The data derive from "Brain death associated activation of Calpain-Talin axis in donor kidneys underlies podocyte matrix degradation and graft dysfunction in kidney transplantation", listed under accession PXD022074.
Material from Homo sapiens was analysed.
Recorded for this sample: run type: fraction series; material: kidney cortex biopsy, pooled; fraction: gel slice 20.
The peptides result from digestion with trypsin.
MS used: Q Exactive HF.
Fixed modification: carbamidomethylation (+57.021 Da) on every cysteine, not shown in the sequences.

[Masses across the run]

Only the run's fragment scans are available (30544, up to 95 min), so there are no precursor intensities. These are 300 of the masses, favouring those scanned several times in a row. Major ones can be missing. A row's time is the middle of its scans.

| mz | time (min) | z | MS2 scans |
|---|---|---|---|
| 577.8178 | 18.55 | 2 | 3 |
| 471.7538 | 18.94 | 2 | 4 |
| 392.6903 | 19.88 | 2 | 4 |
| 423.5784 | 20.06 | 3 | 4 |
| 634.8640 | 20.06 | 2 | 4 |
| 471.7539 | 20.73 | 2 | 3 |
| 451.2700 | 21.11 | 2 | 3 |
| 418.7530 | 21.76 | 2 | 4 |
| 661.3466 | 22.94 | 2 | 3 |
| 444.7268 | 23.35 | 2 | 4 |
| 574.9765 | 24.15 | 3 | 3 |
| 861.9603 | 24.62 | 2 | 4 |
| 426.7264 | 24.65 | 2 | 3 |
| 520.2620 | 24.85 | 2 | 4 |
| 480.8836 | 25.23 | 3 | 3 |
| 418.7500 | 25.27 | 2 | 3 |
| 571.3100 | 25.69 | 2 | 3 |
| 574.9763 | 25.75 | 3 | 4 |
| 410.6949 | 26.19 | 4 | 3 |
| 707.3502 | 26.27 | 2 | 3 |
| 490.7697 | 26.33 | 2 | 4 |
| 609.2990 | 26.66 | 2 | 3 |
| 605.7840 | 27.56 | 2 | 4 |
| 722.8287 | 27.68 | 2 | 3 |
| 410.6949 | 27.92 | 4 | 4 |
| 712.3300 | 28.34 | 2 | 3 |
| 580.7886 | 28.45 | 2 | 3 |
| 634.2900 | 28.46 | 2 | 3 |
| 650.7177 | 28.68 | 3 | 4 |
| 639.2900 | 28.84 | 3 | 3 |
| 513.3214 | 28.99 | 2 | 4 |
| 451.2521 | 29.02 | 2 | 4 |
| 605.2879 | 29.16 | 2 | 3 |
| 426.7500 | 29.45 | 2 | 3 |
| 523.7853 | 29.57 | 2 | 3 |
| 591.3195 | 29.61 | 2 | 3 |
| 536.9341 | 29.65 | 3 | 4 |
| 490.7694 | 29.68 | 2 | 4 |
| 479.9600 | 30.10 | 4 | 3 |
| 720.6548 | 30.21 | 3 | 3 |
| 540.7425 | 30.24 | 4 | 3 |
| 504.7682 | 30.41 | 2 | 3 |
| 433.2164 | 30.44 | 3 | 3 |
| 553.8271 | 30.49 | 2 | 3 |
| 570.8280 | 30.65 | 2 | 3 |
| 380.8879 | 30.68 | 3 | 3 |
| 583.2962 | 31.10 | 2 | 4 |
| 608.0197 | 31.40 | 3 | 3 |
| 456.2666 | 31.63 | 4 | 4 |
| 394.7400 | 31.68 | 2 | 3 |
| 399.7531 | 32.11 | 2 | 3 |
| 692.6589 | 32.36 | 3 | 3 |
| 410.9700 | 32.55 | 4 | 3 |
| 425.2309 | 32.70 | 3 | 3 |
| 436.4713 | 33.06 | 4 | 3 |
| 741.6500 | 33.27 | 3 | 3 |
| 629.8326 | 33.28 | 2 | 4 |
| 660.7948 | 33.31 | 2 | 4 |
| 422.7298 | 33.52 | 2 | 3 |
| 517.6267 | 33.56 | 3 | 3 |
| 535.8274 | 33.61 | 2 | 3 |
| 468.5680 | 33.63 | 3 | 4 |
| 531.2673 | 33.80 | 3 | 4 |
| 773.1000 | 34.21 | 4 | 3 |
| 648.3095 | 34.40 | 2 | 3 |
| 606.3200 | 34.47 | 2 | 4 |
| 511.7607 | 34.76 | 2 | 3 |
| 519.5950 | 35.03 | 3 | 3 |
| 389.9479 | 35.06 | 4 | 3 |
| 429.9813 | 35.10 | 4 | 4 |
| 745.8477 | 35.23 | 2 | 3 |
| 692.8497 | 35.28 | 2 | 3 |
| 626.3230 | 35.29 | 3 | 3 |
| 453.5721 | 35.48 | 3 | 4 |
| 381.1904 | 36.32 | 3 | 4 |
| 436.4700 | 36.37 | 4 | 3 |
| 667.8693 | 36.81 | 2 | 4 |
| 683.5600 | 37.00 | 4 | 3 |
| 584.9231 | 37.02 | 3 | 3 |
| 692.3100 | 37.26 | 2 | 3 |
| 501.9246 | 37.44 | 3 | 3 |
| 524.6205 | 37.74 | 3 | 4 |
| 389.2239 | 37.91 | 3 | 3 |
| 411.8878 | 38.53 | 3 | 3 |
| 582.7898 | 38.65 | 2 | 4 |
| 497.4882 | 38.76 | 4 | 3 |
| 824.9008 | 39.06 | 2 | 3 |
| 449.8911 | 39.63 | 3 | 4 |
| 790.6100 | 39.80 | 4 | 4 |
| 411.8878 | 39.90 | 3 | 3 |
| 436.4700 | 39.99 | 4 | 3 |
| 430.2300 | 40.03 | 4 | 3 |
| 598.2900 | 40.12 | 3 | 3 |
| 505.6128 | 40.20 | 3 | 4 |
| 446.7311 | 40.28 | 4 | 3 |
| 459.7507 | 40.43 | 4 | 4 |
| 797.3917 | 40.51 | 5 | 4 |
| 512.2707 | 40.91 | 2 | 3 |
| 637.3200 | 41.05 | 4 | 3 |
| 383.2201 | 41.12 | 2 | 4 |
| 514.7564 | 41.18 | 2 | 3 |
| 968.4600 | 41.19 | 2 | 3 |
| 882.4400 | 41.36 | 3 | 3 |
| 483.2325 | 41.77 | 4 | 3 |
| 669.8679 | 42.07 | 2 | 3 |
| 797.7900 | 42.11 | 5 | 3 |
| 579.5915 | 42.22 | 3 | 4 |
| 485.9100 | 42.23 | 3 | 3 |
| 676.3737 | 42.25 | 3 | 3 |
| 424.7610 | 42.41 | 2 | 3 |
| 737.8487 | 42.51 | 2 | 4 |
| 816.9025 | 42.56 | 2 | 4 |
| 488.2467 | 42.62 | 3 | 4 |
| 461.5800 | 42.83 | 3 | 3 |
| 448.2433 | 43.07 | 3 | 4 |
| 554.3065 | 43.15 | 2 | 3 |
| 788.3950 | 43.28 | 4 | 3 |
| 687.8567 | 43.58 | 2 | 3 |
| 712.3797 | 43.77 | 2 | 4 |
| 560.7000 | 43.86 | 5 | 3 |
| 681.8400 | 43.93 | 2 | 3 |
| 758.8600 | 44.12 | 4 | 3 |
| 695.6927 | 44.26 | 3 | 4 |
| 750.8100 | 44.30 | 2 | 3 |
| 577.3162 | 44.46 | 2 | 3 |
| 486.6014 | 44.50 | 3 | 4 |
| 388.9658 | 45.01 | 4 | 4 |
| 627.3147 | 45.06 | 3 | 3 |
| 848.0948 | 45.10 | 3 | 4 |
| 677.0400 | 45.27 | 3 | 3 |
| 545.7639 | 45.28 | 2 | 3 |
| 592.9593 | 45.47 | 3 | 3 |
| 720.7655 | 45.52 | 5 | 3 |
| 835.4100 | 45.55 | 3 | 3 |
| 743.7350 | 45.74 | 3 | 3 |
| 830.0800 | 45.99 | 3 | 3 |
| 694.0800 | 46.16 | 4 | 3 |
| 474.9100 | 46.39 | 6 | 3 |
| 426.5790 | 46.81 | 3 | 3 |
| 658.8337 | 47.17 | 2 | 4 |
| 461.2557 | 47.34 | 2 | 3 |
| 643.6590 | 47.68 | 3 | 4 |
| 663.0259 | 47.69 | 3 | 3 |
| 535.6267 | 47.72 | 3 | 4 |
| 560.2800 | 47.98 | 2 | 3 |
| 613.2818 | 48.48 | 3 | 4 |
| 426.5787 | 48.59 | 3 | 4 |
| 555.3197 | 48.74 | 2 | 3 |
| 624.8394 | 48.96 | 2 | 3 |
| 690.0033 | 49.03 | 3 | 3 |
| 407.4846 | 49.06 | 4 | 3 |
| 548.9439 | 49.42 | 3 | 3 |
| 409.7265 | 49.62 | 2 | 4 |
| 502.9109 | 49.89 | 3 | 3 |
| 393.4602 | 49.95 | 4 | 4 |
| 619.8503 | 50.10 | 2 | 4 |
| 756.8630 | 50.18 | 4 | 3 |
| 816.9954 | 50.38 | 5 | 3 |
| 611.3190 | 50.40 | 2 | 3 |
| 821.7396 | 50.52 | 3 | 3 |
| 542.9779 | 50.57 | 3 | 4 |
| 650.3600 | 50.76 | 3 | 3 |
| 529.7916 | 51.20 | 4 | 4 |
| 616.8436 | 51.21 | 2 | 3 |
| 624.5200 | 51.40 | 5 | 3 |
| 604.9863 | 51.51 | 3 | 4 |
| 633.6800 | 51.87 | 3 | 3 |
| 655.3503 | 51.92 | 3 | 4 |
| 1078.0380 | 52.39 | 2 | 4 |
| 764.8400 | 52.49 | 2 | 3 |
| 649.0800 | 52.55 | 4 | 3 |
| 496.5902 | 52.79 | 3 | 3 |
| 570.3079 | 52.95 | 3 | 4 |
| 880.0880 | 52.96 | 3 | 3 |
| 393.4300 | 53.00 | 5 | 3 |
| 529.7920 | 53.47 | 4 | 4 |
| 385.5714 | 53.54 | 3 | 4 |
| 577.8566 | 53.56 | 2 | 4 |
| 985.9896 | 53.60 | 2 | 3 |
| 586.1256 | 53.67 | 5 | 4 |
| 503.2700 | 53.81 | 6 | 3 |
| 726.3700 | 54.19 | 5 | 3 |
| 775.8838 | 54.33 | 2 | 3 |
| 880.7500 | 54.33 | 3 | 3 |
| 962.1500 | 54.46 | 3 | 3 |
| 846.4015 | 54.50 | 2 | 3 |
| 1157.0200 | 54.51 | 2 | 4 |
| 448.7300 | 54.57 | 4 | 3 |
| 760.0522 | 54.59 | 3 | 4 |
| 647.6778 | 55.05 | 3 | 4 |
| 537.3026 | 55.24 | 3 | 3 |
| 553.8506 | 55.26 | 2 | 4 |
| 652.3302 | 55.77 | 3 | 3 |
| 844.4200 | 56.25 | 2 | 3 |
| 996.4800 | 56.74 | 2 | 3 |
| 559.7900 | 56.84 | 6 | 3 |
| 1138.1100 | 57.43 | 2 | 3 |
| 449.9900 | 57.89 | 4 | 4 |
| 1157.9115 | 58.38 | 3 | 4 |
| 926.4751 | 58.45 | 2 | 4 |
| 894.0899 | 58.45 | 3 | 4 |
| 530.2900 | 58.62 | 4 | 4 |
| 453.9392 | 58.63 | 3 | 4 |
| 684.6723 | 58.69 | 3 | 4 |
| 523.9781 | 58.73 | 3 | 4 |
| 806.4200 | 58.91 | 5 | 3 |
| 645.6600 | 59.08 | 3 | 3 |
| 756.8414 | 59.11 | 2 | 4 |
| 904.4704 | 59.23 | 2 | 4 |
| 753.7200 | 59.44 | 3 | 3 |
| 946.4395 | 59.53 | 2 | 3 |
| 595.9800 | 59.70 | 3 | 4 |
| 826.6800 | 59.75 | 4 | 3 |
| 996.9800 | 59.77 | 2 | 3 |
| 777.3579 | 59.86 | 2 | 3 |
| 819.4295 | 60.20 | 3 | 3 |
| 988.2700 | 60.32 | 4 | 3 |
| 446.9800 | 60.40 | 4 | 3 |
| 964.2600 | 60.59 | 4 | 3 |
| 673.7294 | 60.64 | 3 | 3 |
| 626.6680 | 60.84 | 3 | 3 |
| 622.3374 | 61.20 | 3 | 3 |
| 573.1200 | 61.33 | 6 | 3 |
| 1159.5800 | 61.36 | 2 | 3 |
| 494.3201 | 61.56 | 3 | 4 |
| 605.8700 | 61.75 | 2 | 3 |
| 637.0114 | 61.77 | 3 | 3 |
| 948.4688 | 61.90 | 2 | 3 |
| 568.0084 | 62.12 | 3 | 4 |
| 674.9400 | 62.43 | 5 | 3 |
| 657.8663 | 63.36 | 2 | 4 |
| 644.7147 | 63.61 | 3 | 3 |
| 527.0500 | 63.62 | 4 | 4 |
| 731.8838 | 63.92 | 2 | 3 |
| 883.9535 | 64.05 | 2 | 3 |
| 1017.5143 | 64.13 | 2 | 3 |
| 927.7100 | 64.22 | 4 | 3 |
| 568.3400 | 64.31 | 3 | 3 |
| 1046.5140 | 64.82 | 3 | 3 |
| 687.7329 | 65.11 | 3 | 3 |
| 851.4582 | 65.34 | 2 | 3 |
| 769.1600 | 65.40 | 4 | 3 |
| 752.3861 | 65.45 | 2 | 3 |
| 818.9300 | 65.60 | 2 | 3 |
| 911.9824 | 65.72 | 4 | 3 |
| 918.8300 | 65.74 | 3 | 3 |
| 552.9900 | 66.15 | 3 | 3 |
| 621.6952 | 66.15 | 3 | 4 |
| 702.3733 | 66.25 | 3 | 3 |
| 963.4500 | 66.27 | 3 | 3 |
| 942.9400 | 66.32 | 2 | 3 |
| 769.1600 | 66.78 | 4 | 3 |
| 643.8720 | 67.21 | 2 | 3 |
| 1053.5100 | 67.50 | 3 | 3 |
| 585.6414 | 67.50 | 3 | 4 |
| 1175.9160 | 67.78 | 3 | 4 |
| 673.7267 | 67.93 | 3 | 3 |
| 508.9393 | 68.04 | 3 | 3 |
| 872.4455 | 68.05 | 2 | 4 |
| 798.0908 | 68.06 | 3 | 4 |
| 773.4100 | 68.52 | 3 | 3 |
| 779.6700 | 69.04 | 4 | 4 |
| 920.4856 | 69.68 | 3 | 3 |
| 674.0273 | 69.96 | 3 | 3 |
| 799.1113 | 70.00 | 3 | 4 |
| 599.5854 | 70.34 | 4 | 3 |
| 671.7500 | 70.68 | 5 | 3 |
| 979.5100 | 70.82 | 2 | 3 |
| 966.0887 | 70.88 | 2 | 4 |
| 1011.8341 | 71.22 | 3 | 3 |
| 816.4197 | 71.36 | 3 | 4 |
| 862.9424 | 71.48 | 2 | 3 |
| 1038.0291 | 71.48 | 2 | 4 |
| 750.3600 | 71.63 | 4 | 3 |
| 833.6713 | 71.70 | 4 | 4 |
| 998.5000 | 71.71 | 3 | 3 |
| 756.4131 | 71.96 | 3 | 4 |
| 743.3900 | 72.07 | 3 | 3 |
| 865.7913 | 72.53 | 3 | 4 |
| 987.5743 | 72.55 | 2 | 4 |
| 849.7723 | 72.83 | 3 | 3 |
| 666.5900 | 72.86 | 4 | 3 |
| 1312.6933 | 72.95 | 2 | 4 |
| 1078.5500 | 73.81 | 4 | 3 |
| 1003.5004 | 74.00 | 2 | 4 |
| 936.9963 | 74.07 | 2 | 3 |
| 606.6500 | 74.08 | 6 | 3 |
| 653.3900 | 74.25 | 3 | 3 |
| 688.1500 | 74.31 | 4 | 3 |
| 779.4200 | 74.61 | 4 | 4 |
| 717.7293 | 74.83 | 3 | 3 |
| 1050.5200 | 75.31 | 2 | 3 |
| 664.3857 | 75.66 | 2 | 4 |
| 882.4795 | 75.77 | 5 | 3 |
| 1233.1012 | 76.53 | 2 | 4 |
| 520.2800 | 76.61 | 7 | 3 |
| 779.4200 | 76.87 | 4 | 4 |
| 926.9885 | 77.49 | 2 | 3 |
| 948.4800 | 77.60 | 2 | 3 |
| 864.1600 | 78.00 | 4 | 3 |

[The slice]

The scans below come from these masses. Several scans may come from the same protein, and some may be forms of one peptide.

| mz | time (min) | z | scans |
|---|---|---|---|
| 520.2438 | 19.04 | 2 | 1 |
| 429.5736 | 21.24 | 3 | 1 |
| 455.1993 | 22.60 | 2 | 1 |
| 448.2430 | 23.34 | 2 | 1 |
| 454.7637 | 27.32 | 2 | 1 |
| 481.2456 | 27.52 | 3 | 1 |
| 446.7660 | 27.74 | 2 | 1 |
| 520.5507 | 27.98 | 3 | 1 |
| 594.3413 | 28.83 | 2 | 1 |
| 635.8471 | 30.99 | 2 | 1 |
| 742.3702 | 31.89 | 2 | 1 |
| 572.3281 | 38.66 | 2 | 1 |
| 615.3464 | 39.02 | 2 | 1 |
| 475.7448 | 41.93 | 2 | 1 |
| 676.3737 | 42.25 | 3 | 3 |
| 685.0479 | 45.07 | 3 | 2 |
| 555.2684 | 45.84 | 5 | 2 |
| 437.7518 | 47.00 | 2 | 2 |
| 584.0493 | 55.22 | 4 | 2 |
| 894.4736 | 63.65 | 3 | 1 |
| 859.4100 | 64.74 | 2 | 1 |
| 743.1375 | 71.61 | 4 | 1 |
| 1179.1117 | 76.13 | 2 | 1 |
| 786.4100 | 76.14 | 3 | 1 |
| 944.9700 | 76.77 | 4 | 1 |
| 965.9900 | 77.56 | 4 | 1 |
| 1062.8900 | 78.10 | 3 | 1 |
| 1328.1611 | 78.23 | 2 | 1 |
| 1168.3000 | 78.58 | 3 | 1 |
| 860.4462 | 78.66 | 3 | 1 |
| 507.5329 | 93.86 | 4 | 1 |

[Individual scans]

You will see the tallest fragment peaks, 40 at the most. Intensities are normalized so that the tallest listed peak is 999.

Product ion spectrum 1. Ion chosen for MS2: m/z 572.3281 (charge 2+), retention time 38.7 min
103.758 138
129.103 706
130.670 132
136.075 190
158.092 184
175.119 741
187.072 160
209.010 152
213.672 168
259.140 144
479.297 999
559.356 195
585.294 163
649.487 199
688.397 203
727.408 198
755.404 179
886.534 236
First choice: ADRIEGILTR - 0.99
Interpreted peaks: 158.09 = y1-NH3 | 175.12 = y1 | 187.07 = b2 | 259.14 = y2-NH3 | 479.30 = y8 2+ | 559.36 = y5 | 585.29 = b5 | 688.40 = y6 | 727.41 = a7 | 755.40 = b7

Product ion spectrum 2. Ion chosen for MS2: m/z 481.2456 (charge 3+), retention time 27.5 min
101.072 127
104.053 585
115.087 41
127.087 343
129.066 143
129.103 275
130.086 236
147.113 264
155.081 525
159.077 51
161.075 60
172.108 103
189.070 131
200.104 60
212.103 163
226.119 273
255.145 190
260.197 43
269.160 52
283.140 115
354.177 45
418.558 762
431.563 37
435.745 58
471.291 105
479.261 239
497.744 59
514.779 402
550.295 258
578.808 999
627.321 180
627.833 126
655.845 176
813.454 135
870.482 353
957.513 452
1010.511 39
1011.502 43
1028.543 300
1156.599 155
First choice: MGPGAASGGERPNLK - 0.99
Interpreted peaks: 101.07 = int(GA-CO) | 104.05 = M immonium | 127.09 = int(GP-CO) | 129.07 = int(GA) | 129.10 = y1-H2O | 130.09 = y1-NH3 | 147.11 = y1 | 155.08 = int(GP) | 159.08 = int(AS) | 161.08 = a2 | 189.07 = b2 | 200.10 = int(GAA) | 212.10 = int(PN) | 226.12 = int(PGA) | 260.20 = y2 | 283.14 = int(GPGA) | 418.56 = y13 3+ | 435.75 = y8 2+ | 471.29 = y4 | 479.26 = y9 2+ | 514.78 = y10 2+ | 550.30 = y11 2+ | 578.81 = y12 2+ | 655.85 = y14 2+ | 813.45 = y7 | 870.48 = y8 | 957.51 = y9 | 1028.54 = y10 | 1156.60 = y12

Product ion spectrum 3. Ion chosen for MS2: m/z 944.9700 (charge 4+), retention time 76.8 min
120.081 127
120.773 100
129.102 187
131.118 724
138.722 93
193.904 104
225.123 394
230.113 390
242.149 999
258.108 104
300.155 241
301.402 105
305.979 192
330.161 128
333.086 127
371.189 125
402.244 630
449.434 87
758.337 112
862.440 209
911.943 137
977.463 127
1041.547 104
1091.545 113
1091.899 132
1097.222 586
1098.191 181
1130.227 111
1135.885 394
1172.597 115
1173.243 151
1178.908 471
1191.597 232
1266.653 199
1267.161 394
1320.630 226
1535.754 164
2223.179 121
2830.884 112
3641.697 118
First choice: IQEDPSLCGDKPSISAVTVELSKETLDTMLDGLGR picked at isotope +2 - 0.90
Interpreted peaks: 225.12 = b2-NH3 | 230.11 = int(QE-CO) | 242.15 = b2 | 258.11 = int(QE) | 330.16 = int(TVE) | 333.09 = int(CGD) | 371.19 = b3 | 402.24 = y4 | 862.44 = y8 | 977.46 = y9 | 1097.22 = y31 3+ | 1191.60 = y11 | 1266.65 = y24 2+ | 1267.16 = y24 2+ iso1 | 1320.63 = y12 | 1535.75 = y14

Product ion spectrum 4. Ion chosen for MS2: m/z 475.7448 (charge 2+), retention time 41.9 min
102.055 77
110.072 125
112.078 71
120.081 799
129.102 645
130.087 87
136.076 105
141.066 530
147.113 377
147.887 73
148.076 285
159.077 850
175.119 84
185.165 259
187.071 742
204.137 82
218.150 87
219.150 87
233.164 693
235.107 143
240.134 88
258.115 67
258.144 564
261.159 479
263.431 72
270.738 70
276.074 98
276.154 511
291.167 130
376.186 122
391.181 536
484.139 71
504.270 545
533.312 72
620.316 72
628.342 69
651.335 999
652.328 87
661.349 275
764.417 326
First choice: GEIFLDEK - 0.99
Interpreted peaks: 102.06 = E immonium | 120.08 = F immonium | 129.10 = y1-H2O | 130.09 = y1-NH3 | 147.11 = y1 | 159.08 = a2 | 187.07 = b2 | 233.16 = int(IF-CO) | 258.14 = y2-H2O | 261.16 = int(IF) | 276.15 = y2 | 376.19 = int(FLD) | 391.18 = y3 | 504.27 = y4 | 651.34 = y5 | 764.42 = y6

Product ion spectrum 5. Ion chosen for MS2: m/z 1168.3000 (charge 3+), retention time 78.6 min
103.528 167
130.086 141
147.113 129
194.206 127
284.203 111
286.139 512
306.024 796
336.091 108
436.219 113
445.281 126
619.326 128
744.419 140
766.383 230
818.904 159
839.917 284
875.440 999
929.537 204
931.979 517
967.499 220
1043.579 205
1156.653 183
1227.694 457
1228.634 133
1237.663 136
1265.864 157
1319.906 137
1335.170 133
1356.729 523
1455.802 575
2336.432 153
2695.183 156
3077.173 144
First choice: DGLILTSRGPGTSFEFALAIVEALNGKEVAAQVK picked at isotope +1 - 0.90
Interpreted peaks: 130.09 = y1-NH3 | 147.11 = y1 | 286.14 = b3 | 445.28 = y4 | 619.33 = b13-H2O 2+ | 744.42 = y7 | 766.38 = b15 2+ | 839.92 = b16 2+ | 875.44 = b17 2+ | 929.54 = y9 | 931.98 = b18 2+ | 967.50 = b19 2+ | 1043.58 = y10 | 1156.65 = y11 | 1227.69 = y12 | 1237.66 = b13-H2O | 1356.73 = y13 | 1455.80 = y14

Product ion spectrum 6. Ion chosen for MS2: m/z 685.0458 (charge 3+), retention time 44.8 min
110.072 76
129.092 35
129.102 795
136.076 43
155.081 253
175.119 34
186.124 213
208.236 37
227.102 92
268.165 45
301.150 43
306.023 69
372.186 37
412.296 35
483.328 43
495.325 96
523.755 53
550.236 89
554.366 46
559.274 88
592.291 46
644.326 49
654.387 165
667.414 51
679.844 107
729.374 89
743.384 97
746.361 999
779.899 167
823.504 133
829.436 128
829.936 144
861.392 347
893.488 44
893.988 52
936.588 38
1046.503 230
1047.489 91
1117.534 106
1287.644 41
First choice: (+26)-AGIKVTVAGLAGKDPVQCSR - 0.85
Interpreted peaks: 155.08 = b2 | 175.12 = y1 | 186.12 = int(GK) | 268.17 = b3 | 301.15 = int(GKD) | 372.19 = int(AGKD) | 495.33 = b5 | 523.76 = y9 2+ | 550.24 = y4 | 559.27 = y10 2+ | 644.33 = y12 2+ | 654.39 = b14 2+ | 679.84 = y13 2+ | 729.37 = y14 2+ | 746.36 = y6 | 779.90 = y15 2+ | 823.50 = b9 | 829.44 = y16 2+ | 829.94 = y16 2+ iso1 | 861.39 = y7 | 893.49 = y17 2+ | 893.99 = y17 2+ iso1 | 936.59 = b10 | 1046.50 = y9 | 1117.53 = y10 | 1287.64 = y12

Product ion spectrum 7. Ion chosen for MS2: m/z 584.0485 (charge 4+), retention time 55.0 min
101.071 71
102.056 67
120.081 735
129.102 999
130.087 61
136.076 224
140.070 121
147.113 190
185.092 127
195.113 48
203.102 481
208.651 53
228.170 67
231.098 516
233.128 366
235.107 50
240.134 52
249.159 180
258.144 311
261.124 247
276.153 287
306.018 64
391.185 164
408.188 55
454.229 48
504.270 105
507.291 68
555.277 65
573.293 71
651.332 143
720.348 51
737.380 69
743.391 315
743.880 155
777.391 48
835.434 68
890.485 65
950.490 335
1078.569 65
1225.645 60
Relative to scan 4, the neutral mass is about 1382.69 Da heavier. Recurring here: scan 4's y1, y2, y3, y4 and y5.
First choice: TEVKDFQPYFKGEIFLDEK - 0.99
Interpreted peaks: 101.07 = Q immonium | 102.06 = E immonium | 120.08 = F immonium | 129.10 = y1-H2O | 130.09 = y1-NH3 | 136.08 = Y immonium | 147.11 = y1 | 203.10 = a2 | 228.17 = int(VK) | 231.10 = b2 | 233.13 = int(PY-CO) | 258.14 = y2-H2O | 261.12 = int(PY) | 276.15 = y2 | 391.19 = y3 | 504.27 = y4 | 555.28 = b5-H2O | 573.29 = b5 | 651.33 = y5 | 720.35 = b6 | 743.39 = y12 2+ | 950.49 = y8 | 1078.57 = y9 | 1225.65 = y10

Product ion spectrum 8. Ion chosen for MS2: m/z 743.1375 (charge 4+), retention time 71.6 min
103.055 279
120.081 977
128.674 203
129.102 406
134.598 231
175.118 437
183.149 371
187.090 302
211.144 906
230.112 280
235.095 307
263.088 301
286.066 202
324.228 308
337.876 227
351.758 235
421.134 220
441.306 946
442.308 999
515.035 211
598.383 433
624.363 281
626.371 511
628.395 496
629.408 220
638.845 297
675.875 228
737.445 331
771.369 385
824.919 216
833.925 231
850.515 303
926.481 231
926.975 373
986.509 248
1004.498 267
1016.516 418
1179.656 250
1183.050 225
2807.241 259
First choice: KLLDVTCSSLSVTQEEAEELLQALHR - 0.90
Interpreted peaks: 175.12 = y1 | 624.36 = y5 | 737.45 = y6 | 824.92 = y14-H2O 2+ | 833.93 = y14 2+ | 850.52 = y7 | 926.98 = y16 2+ | 986.51 = b9-H2O | 1004.50 = b9 | 1179.66 = y10

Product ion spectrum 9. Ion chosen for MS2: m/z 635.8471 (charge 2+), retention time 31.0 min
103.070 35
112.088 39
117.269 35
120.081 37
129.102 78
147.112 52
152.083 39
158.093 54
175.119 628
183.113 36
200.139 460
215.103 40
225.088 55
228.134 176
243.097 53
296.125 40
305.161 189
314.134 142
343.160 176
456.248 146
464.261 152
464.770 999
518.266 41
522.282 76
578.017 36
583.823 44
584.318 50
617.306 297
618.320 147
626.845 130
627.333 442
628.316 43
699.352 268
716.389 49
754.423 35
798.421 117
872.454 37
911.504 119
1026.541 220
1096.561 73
First choice: NIDLVAQRGER - 0.99
Interpreted peaks: 112.09 = R-NH3 immonium | 158.09 = y1-NH3 | 175.12 = y1 | 200.14 = a2 | 228.13 = b2 | 343.16 = b3 | 456.25 = b4 | 464.77 = y8 2+ | 522.28 = y9 2+ | 626.85 = precursor-H2O 2+ | 627.33 = precursor-NH3 2+ | 628.32 = y5-NH3 | 699.35 = y6-NH3 | 716.39 = y6 | 754.42 = b7 | 798.42 = y7-NH3 | 911.50 = y8-NH3 | 1026.54 = y9-NH3 | 1096.56 = b10

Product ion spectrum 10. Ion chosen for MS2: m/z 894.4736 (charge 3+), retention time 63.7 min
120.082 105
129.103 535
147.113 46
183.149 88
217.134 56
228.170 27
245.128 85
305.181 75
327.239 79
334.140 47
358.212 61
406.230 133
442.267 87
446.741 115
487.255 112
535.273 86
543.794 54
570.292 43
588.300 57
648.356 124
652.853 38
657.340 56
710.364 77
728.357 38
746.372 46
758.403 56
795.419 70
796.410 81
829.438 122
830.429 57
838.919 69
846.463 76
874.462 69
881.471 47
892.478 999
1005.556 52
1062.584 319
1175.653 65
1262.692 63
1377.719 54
First choice: KVVDNTTAKEFADSLGIPFLETSAK - 0.99
Interpreted peaks: 120.08 = F immonium | 129.10 = y1-H2O | 147.11 = y1 | 217.13 = int(PF-CO) | 228.17 = b2 | 245.13 = int(PF) | 305.18 = y3 | 327.24 = b3 | 334.14 = int(FAD) | 358.21 = int(IPF) | 406.23 = y4 | 442.27 = b4 | 446.74 = y8 2+ | 487.26 = int(PFLE) | 535.27 = y5 | 543.79 = b10 2+ | 588.30 = int(PFLET) | 648.36 = y6 | 652.85 = b12 2+ | 710.36 = b13 2+ | 758.40 = b7 | 795.42 = y7 | 829.44 = b8 | 838.92 = b16 2+ | 874.46 = y8-H2O | 892.48 = y8 | 1005.56 = y9 | 1062.58 = y10 | 1175.65 = y11 | 1262.69 = y12 | 1377.72 = y13

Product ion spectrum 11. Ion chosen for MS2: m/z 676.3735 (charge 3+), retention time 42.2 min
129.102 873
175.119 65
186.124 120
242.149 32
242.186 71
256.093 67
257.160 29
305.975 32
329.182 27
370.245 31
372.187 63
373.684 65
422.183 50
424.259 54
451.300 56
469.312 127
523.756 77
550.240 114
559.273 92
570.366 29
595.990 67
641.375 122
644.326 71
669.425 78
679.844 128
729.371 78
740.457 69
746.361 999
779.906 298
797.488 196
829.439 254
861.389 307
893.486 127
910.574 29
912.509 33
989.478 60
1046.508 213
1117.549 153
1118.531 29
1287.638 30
Compared with scan 6, this peptide measures about 26.02 Da lighter. Shared peaks include that scan's y10 2+, y12, y12 2+, y13 2+, y14 2+, y15 2+, y16 2+ and y17 2+. Moved by the same mass, divided by the ion's charge: scan 6's b3 to 242.15, b5 to 469.31, b9 to 797.49, b10 to 910.57, b14 2+ to 641.38.
First choice: AGIKVTVAGLAGKDPVQCSR - 0.99
Interpreted peaks: 175.12 = y1 | 186.12 = int(GK) | 242.15 = b3 | 242.19 = int(IK) | 257.16 = int(AGK) | 329.18 = int(TVAG) | 370.25 = b4 | 372.19 = int(AGKD) | 373.68 = y6 2+ | 422.18 = y3 | 451.30 = b5-H2O | 469.31 = b5 | 523.76 = y9 2+ | 550.24 = y4 | 559.27 = y10 2+ | 570.37 = b6 | 595.99 = y17 3+ | 641.38 = b14 2+ | 644.33 = y12 2+ | 669.43 = b7 | 679.84 = y13 2+ | 729.37 = y14 2+ | 740.46 = b8 | 746.36 = y6 | 779.91 = y15 2+ | 797.49 = b9 | 829.44 = y16 2+ | 861.39 = y7 | 893.49 = y17 2+ | 910.57 = b10 | 989.48 = y8 | 1046.51 = y9 | 1117.55 = y10 | 1287.64 = y12

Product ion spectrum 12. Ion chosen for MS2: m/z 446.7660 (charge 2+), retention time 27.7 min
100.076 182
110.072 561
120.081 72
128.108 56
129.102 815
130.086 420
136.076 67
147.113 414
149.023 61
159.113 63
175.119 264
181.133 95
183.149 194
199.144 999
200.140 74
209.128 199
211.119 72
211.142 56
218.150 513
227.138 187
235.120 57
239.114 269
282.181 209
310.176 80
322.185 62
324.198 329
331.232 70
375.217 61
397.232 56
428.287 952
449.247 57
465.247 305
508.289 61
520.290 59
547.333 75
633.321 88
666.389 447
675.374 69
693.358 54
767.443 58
First choice: (+26)-VTTHPLAK - 0.90
Interpreted peaks: 110.07 = H immonium | 129.10 = y1-H2O | 130.09 = y1-NH3 | 147.11 = y1 | 183.15 = int(PL-CO) | 199.14 = a2 | 200.14 = y2-H2O | 209.13 = b2-H2O | 211.12 = int(TH-CO) | 211.14 = int(PL) | 218.15 = y2 | 227.14 = b2 | 235.12 = int(HP) | 239.11 = int(TH) | 282.18 = int(PLA) | 310.18 = b3-H2O | 331.23 = y3 | 375.22 = y7-H2O 2+ | 428.29 = y4 | 449.25 = int(THPL) | 465.25 = b4 | 666.39 = y6 | 675.37 = b6 | 767.44 = y7

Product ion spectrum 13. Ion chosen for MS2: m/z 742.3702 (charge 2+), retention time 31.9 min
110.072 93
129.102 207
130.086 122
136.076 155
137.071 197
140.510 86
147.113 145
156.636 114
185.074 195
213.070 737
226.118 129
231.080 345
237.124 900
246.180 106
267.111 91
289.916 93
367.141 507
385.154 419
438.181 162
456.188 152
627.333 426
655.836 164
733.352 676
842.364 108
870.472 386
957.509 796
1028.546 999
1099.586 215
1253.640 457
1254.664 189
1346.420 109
Compared with scan 2, the neutral mass is about 42.01 Da heavier. Shared peaks include scan 2's y1, y8, y9, y10 and y14 2+. Moved by the same mass: that scan's b2 to 231.08.
First choice: (+26)-M(ox)GPGAASGGERPNLK - 0.90
Interpreted peaks: 129.10 = y1-H2O | 130.09 = y1-NH3 | 147.11 = y1 | 213.07 = b2-H2O | 226.12 = int(PGA) | 231.08 = b2 | 367.14 = b4-H2O | 385.15 = b4 | 438.18 = b5-H2O | 456.19 = b5 | 627.33 = y13 2+ | 655.84 = y14 2+ | 733.35 = precursor-H2O 2+ | 870.47 = y8 | 957.51 = y9 | 1028.55 = y10 | 1099.59 = y11 | 1253.64 = y13

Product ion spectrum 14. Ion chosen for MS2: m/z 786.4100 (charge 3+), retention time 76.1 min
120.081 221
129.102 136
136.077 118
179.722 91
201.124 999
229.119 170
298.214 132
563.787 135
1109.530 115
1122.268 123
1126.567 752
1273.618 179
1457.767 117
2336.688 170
First choice: DLSSAEAILALFPENFHQNLK - 0.60
Interpreted peaks: 120.08 = F immonium | 129.10 = y1-H2O | 201.12 = a2 | 229.12 = b2 | 298.21 = int(AIL) | 563.79 = y9 2+ | 1109.53 = y9-NH3 | 1126.57 = y9 | 1457.77 = b14

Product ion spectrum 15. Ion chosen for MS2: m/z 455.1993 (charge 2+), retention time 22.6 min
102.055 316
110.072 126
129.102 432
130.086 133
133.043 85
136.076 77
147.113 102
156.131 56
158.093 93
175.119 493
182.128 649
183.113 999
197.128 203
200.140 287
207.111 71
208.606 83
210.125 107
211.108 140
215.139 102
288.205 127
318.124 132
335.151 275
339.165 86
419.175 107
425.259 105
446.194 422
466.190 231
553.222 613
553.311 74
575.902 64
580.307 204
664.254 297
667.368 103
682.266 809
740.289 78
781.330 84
First choice: QVESMCR - 0.99
Interpreted peaks: 102.06 = E immonium | 133.04 = C(cam) immonium | 158.09 = y1-NH3 | 175.12 = y1 | 200.14 = a2 | 210.13 = b2-H2O | 211.11 = b2-NH3 | 318.12 = y2-NH3 | 335.15 = y2 | 339.17 = b3-H2O | 446.19 = precursor-H2O 2+ | 466.19 = y3 | 553.22 = y4 | 664.25 = y5-H2O | 682.27 = y5 | 781.33 = y6

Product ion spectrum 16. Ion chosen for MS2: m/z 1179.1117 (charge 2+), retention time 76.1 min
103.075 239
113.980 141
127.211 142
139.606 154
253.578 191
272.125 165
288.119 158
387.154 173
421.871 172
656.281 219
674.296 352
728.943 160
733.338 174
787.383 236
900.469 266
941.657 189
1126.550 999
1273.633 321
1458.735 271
First choice: DLSSAEAILALFPENFHQNLK - 0.90
Interpreted peaks: 272.13 = int(AEA) | 288.12 = int(SAE) | 656.28 = b7-H2O | 674.30 = b7 | 787.38 = b8 | 900.47 = b9 | 1273.63 = y10

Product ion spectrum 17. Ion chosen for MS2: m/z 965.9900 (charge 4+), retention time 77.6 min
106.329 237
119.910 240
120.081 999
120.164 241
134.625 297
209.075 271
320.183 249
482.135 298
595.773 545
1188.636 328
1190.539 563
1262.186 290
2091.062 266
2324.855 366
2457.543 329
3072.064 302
First choice: EDFQRIPELAINPLGDRIINAFFPEGEDQVNFR picked at isotope +1 - 0.60
Interpreted peaks: 120.08 = F immonium | 595.77 = y10 2+ | 1188.64 = b21 2+ | 1190.54 = y10 | 1262.19 = b22 2+

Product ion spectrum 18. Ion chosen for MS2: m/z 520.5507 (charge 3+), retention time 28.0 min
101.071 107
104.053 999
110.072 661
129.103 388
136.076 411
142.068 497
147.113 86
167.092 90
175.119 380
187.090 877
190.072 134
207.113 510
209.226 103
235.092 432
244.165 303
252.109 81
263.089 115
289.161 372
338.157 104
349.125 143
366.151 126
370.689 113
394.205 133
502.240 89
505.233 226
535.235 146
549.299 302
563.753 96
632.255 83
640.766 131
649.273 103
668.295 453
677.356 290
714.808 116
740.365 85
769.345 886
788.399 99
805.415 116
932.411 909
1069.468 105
First choice: MMNGGHYTYSENR - 0.99
Interpreted peaks: 104.05 = M immonium | 110.07 = H immonium | 136.08 = Y immonium | 175.12 = y1 | 235.09 = a2 | 252.11 = int(GGH) | 263.09 = b2 | 289.16 = y2 | 366.15 = int(NGGH) | 505.23 = y4 | 535.24 = y8 2+ | 563.75 = y9 2+ | 640.77 = y11-NH3 2+ | 649.27 = y11 2+ | 668.30 = y5 | 714.81 = y12 2+ | 769.35 = y6 | 932.41 = y7 | 1069.47 = y8

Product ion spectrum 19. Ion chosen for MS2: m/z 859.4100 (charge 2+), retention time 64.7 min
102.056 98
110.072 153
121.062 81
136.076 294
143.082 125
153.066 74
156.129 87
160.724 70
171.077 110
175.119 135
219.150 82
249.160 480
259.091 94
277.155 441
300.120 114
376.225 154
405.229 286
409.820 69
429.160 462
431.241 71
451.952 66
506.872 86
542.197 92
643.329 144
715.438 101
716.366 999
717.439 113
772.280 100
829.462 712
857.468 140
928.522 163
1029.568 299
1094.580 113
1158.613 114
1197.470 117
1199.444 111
First choice: (ac)-GAEEMETVIPVDVMR - 0.85
Interpreted peaks: 102.06 = E immonium | 143.08 = a2 | 153.07 = b2-H2O | 171.08 = b2 | 175.12 = y1 | 259.09 = int(EE) | 300.12 = b3 | 405.23 = y3 | 429.16 = b4 | 542.20 = b5-H2O | 716.37 = y6 | 772.28 = b7-H2O | 829.46 = y7 | 928.52 = y8 | 1029.57 = y9 | 1158.61 = y10

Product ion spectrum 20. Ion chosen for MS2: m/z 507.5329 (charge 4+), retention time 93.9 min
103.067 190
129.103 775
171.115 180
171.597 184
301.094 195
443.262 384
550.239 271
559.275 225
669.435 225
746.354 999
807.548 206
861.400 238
The same neutral mass as scan 11, at another charge, but 52 min later. Recurring here: scan 11's b7, y4, y6, y7 and y10 2+.
First choice: AGIKVTVAGLAGKDPVQCSR - 0.90
Interpreted peaks: 171.12 = int(GI) | 550.24 = y4 | 559.28 = y10 2+ | 669.44 = b7 | 746.35 = y6 | 861.40 = y7

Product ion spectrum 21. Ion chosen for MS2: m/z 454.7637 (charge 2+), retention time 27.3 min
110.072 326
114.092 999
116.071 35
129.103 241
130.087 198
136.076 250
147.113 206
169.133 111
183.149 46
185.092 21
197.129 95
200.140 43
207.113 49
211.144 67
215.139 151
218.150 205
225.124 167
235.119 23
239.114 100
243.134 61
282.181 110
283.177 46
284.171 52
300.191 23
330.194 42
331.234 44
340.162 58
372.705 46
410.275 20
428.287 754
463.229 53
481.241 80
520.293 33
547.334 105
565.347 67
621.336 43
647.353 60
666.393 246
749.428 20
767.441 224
Against scan 12, the neutral mass is about 16.00 Da heavier. Recurring here: scan 12's y1, y2, y3, y4, y6 and y7. Shifted by that mass: scan 12's b2 to 243.13, b4 to 481.24.
First choice: (ac)-VTTHPLAK - 0.90
Interpreted peaks: 110.07 = H immonium | 114.09 = a1 | 129.10 = y1-H2O | 130.09 = y1-NH3 | 147.11 = y1 | 183.15 = int(PL-CO) | 200.14 = y2-H2O | 211.14 = int(PL) | 215.14 = a2 | 218.15 = y2 | 225.12 = b2-H2O | 235.12 = int(HP) | 239.11 = int(TH) | 243.13 = b2 | 282.18 = int(PLA) | 283.18 = y5 2+ | 331.23 = y3 | 340.16 = int(TTH) | 372.71 = b7-H2O 2+ | 410.28 = y4-H2O | 428.29 = y4 | 463.23 = b4-H2O | 481.24 = b4 | 565.35 = y5 | 666.39 = y6 | 749.43 = y7-H2O | 767.44 = y7

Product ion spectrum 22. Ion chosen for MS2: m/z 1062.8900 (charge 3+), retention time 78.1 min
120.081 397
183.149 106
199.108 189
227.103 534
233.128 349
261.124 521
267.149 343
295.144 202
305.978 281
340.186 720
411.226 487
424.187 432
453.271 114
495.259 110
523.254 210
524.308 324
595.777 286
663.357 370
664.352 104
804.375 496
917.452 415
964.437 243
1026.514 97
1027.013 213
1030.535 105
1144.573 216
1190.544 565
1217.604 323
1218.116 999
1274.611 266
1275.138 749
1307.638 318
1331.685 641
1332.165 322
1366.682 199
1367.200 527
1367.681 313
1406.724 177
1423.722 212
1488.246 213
First choice: IPELAINPLGDRIIN(deam)AFFPEGEDQVNFR picked at isotope +1 - 0.65 / IPELAIN(deam)PLGDRIINAFFPEGEDQVNFR picked at isotope +1 - 0.25
Interpreted peaks (best match): 120.08 = F immonium | 183.15 = a2 | 199.11 = int(PE-CO) | 227.10 = int(PE) | 267.15 = int(FF-CO) | 295.14 = int(FF) | 340.19 = b3 | 411.23 = int(PELA) | 453.27 = b4 | 524.31 = b5 | 595.78 = y10 2+ | 663.36 = y5 | 964.44 = y8 | 1027.01 = y17 2+ | 1190.54 = y10 | 1218.12 = y21 2+ | 1275.14 = y22 2+ | 1331.69 = y23 2+ | 1366.68 = b25-H2O 2+ | 1367.20 = y24 2+ | 1423.72 = y25 2+ | 1488.25 = y26 2+

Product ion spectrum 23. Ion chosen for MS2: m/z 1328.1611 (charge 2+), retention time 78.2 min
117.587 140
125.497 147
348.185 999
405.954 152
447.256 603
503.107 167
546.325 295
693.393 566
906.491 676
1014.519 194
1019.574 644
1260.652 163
First choice: AWNGGFSGNLEGEGFILGGVFVVGSGK - 0.60
Interpreted peaks: 348.19 = y4 | 447.26 = y5 | 546.33 = y6 | 693.39 = y7 | 906.49 = y10 | 1019.57 = y11

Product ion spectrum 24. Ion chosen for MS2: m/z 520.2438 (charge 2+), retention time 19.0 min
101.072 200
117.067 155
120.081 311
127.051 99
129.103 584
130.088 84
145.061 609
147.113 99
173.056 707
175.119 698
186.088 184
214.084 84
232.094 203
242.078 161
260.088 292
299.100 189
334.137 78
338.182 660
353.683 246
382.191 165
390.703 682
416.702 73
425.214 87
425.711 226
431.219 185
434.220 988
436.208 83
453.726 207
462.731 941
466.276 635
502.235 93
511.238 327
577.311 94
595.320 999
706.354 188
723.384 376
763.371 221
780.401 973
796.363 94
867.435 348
First choice: DGSGQEKYR - 0.99
Interpreted peaks: 101.07 = Q immonium | 145.06 = a2 | 173.06 = b2 | 175.12 = y1 | 186.09 = int(GQ) | 232.09 = a3 | 242.08 = b3-H2O | 260.09 = b3 | 299.10 = b4-H2O | 338.18 = y2 | 353.68 = y5-NH3 2+ | 382.19 = y6-NH3 2+ | 390.70 = y6 2+ | 425.21 = y7-H2O 2+ | 425.71 = y7-NH3 2+ | 434.22 = y7 2+ | 453.73 = y8-H2O 2+ | 462.73 = y8 2+ | 466.28 = y3 | 511.24 = precursor-H2O 2+ | 577.31 = y4-H2O | 595.32 = y4 | 706.35 = y5-NH3 | 723.38 = y5 | 763.37 = y6-NH3 | 780.40 = y6 | 867.44 = y7

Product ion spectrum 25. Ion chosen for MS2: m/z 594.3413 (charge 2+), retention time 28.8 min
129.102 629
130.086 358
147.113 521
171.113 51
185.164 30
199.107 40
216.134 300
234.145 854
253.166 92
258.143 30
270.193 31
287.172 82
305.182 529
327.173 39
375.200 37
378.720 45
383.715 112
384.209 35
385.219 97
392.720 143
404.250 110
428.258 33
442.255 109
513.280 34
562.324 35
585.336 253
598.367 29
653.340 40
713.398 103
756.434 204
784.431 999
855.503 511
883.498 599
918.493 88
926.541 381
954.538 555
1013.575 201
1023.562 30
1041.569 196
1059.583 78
First choice: IRDQLSAVASK - 0.99
Interpreted peaks: 129.10 = y1-H2O | 130.09 = y1-NH3 | 147.11 = y1 | 171.11 = int(AV) | 216.13 = y2-H2O | 234.15 = y2 | 253.17 = b2-NH3 | 258.14 = int(SAV) | 270.19 = b2 | 287.17 = y3-H2O | 305.18 = y3 | 383.72 = b7-H2O 2+ | 384.21 = b7-NH3 2+ | 385.22 = b3 | 392.72 = b7 2+ | 404.25 = y4 | 442.26 = b8 2+ | 513.28 = b4 | 562.32 = y6 | 585.34 = precursor-H2O 2+ | 713.40 = b6 | 756.43 = a7 | 784.43 = b7 | 855.50 = a8 | 883.50 = b8 | 918.49 = y9 | 926.54 = a9 | 954.54 = b9 | 1013.58 = a10 | 1023.56 = b10-H2O | 1041.57 = b10

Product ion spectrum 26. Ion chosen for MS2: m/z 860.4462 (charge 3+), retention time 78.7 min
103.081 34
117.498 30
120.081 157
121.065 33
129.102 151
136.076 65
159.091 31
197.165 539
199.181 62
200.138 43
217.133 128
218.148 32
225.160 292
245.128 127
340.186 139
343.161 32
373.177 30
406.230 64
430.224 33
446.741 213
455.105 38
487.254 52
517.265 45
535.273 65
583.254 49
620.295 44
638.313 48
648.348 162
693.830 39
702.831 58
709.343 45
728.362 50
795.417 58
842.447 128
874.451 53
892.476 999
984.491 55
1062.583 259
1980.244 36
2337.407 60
First choice: (+26)-VVDNTTAKEFADSLGIPFLETSAK - 0.40
Interpreted peaks: 120.08 = F immonium | 129.10 = y1-H2O | 197.17 = a2 | 200.14 = y2-H2O | 217.13 = int(PF-CO) | 218.15 = y2 | 225.16 = b2 | 245.13 = int(PF) | 340.19 = b3 | 406.23 = y4 | 446.74 = y8 2+ | 487.25 = int(PFLE) | 517.27 = y5-H2O | 535.27 = y5 | 638.31 = b6-H2O | 648.35 = y6 | 693.83 = b13-H2O 2+ | 702.83 = b13 2+ | 709.34 = b7-H2O | 795.42 = y7 | 874.45 = y8-H2O | 892.48 = y8 | 984.49 = b9 | 1062.58 = y10

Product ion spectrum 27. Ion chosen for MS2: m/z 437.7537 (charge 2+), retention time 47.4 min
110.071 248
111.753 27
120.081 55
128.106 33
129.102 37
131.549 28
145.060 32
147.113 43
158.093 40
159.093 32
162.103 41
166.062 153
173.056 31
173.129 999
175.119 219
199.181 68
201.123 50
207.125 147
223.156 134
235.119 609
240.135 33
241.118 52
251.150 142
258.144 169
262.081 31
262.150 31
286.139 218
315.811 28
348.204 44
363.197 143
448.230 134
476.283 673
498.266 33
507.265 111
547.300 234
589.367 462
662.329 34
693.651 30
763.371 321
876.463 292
First choice: DGLILTSR - 0.99
Interpreted peaks: 145.06 = a2 | 158.09 = y1-NH3 | 173.06 = b2 | 175.12 = y1 | 258.14 = a3 | 262.15 = y2 | 286.14 = b3 | 363.20 = y3 | 476.28 = y4 | 589.37 = y5
Likely interfering peptide: SLPHITDVSWR (3+, m/z 437.57): 201.12 = b2 | 448.23 = y3 | 547.30 = y4 | 662.33 = y5 | 763.37 = y6 | 876.46 = y7

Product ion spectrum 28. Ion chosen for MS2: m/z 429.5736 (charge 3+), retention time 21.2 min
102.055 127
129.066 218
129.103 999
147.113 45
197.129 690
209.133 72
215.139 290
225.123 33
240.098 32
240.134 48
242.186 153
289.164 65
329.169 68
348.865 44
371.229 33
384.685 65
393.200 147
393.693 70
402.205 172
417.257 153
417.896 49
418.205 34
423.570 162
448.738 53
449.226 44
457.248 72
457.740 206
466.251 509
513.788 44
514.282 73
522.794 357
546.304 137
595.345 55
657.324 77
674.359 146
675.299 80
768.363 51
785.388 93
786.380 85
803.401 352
First choice: EILKEQENRK - 0.99
Interpreted peaks: 102.06 = a1 | 129.10 = y1-H2O | 147.11 = y1 | 209.13 = y3 2+ | 215.14 = a2 | 225.12 = b2-H2O | 242.19 = int(LK) | 329.17 = y5-NH3 2+ | 348.87 = y8 3+ | 371.23 = int(LKE) | 393.20 = y6-H2O 2+ | 393.69 = y6-NH3 2+ | 402.21 = y6 2+ | 417.26 = y3 | 423.57 = precursor-H2O 3+ | 457.25 = y7-H2O 2+ | 457.74 = y7-NH3 2+ | 466.25 = y7 2+ | 513.79 = y8-H2O 2+ | 514.28 = y8-NH3 2+ | 522.79 = y8 2+ | 546.30 = y4 | 595.35 = b5-H2O | 674.36 = y5 | 785.39 = y6-H2O | 786.38 = y6-NH3 | 803.40 = y6

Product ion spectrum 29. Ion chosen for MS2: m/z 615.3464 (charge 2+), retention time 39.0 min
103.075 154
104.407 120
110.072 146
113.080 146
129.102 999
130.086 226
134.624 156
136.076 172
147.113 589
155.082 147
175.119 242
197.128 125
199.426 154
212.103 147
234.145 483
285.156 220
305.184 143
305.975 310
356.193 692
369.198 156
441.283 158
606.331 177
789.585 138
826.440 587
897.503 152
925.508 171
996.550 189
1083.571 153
First choice: (ac)-IRDQLSAVASK - 0.30
Interpreted peaks: 129.10 = y1-H2O | 130.09 = y1-NH3 | 147.11 = y1 | 234.15 = y2 | 305.18 = y3 | 369.20 = b6-H2O 2+ | 606.33 = precursor-H2O 2+ | 826.44 = b7 | 925.51 = b8 | 996.55 = b9 | 1083.57 = b10

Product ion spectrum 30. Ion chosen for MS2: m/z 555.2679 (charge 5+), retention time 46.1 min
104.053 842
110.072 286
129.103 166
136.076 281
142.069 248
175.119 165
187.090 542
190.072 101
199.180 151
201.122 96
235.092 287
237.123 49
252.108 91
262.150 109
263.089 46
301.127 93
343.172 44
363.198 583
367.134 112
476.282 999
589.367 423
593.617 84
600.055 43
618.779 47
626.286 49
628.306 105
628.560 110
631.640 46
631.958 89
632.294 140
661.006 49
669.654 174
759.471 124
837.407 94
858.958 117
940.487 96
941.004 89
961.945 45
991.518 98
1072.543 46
First choice: MMN(deam)GGHYTYSENRVEKDGLILTSR - 0.35
Interpreted peaks: 104.05 = M immonium | 110.07 = H immonium | 136.08 = Y immonium | 175.12 = y1 | 235.09 = a2 | 252.11 = int(GGH) | 262.15 = y2 | 263.09 = b2 | 301.13 = int(HY) | 363.20 = y3 | 367.13 = int(N(deam)GGH) | 476.28 = y4 | 589.37 = y5 | 661.01 = y17 3+ | 759.47 = y7 | 837.41 = y22 3+ | 858.96 = y15 2+ | 940.49 = y16 2+ | 1072.54 = y18 2+

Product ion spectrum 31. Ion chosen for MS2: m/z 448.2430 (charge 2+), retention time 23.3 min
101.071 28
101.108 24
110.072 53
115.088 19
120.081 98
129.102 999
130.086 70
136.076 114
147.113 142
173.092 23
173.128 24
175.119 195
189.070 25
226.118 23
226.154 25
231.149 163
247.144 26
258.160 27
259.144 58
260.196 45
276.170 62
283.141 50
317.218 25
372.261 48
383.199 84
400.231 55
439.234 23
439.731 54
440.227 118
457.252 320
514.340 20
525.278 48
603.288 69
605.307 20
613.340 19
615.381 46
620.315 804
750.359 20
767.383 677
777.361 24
First choice: KFYGPQR - 0.99
Interpreted peaks: 101.07 = Q immonium | 101.11 = a1 | 120.08 = F immonium | 136.08 = Y immonium | 175.12 = y1 | 226.12 = int(PQ) | 258.16 = b2-H2O | 259.14 = b2-NH3 | 276.17 = b2 | 283.14 = int(GPQ) | 383.20 = y3-NH3 | 400.23 = y3 | 439.23 = b3 | 439.73 = precursor-NH3 2+ | 440.23 = y4-NH3 | 457.25 = y4 | 603.29 = y5-NH3 | 620.32 = y5 | 750.36 = y6-NH3 | 767.38 = y6

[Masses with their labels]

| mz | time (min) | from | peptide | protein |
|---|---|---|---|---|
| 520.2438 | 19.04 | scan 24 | DGSGQEKYR | RRAS2 |
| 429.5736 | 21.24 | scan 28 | EILKEQENRK | PARK7 |
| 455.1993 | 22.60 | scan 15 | QVESMCR | AP5S1 |
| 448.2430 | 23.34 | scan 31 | KFYGPQR | PRXL2A |
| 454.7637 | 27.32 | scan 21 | (ac)-VTTHPLAK | PARK7 |
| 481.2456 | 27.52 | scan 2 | MGPGAASGGERPNLK | RAB1B (or a close relative) |
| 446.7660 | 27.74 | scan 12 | (+26)-VTTHPLAK | PARK7 |
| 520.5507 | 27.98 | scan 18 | MMNGGHYTYSENR | PARK7 |
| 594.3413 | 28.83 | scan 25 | IRDQLSAVASK | COMMD9 |
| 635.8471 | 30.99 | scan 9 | NIDLVAQRGER | VAMP7 |
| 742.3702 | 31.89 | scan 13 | (+26)-M(ox)GPGAASGGERPNLK | RAB1B (or a close relative) |
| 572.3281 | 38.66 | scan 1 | ADRIEGILTR | AP5S1 |
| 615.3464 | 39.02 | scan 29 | (ac)-IRDQLSAVASK (only a guess) | COMMD9, if the peptide is right |
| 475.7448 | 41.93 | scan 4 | GEIFLDEK | PRXL2A |
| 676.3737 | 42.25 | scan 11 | AGIKVTVAGLAGKDPVQCSR | PARK7 |
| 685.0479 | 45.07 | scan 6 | (+26)-AGIKVTVAGLAGKDPVQCSR | PARK7 |
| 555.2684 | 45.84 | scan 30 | MMN(deam)GGHYTYSENRVEKDGLILTSR (only a guess) | PARK7, if the peptide is right |
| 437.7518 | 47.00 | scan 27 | DGLILTSR | PARK7 |
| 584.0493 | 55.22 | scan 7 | TEVKDFQPYFKGEIFLDEK | PRXL2A |
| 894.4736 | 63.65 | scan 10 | KVVDNTTAKEFADSLGIPFLETSAK | RAB1B (or a close relative) |
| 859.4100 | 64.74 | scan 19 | (ac)-GAEEMETVIPVDVMR | PARK7 |
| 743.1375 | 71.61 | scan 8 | KLLDVTCSSLSVTQEEAEELLQALHR | COMMD9 |
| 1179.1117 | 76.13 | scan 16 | DLSSAEAILALFPENFHQNLK | COMMD9 |
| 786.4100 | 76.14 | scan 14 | DLSSAEAILALFPENFHQNLK (uncertain) | COMMD9, if the peptide is right |
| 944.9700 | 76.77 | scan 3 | IQEDPSLCGDKPSISAVTVELSKETLDTMLDGLGR picked at isotope +2 | COMMD9 |
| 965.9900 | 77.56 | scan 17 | EDFQRIPELAINPLGDRIINAFFPEGEDQVNFR picked at isotope +1 (uncertain) | CHP1, if the peptide is right |
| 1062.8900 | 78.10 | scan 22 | IPELAINPLGDRIIN(deam)AFFPEGEDQVNFR picked at isotope +1 (uncertain) | CHP1 |
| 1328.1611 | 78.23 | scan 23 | AWNGGFSGNLEGEGFILGGVFVVGSGK (uncertain) | PRXL2A, if the peptide is right |
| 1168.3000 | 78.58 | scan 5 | DGLILTSRGPGTSFEFALAIVEALNGKEVAAQVK picked at isotope +1 | PARK7 |
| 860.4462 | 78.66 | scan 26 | (+26)-VVDNTTAKEFADSLGIPFLETSAK (only a guess) | RAB1B (or a close relative), if the peptide is right |
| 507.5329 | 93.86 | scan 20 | AGIKVTVAGLAGKDPVQCSR | PARK7 |

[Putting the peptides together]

- Scans 1 and 15: 2 peptides of AP-5 complex subunit sigma-1 (AP5S1, Q9NUS5). These scans cover residues 60-66 and 163-172 of its 200 residues.
- Scans 2, 10 and 13: 2 peptides of Ras-related protein Rab-1B (RAB1B, Q9H0U4). These scans cover residues 129-153 and 173-187 of its 201 residues. Each could also come from a close relative. Scan 26 may belong here too.
- Scans 3, 8, 16 and 25: 4 peptides of COMM domain-containing protein 9 (COMMD9, Q9P000). These scans cover residues 41-66, 75-95 and 153-198 of its 198 residues. Scans 14 and 29 may belong here too.
- Scans 4, 7 and 31: 3 peptides of Peroxiredoxin-like 2A (PRXL2A, Q9BRX8). These scans cover residues 119-137 and 139-145 of its 229 residues. Scan 23 may belong here too.
- Scans 5, 6, 11, 12, 18, 19, 20, 21, 27 and 28: 7 peptides of Parkinson disease protein 7 (PARK7, Q99497). These scans cover residues 13-27, 29-48, 90-99, 123-130, 133-145 and 149-182 of its 189 residues. Scan 30 may belong here too.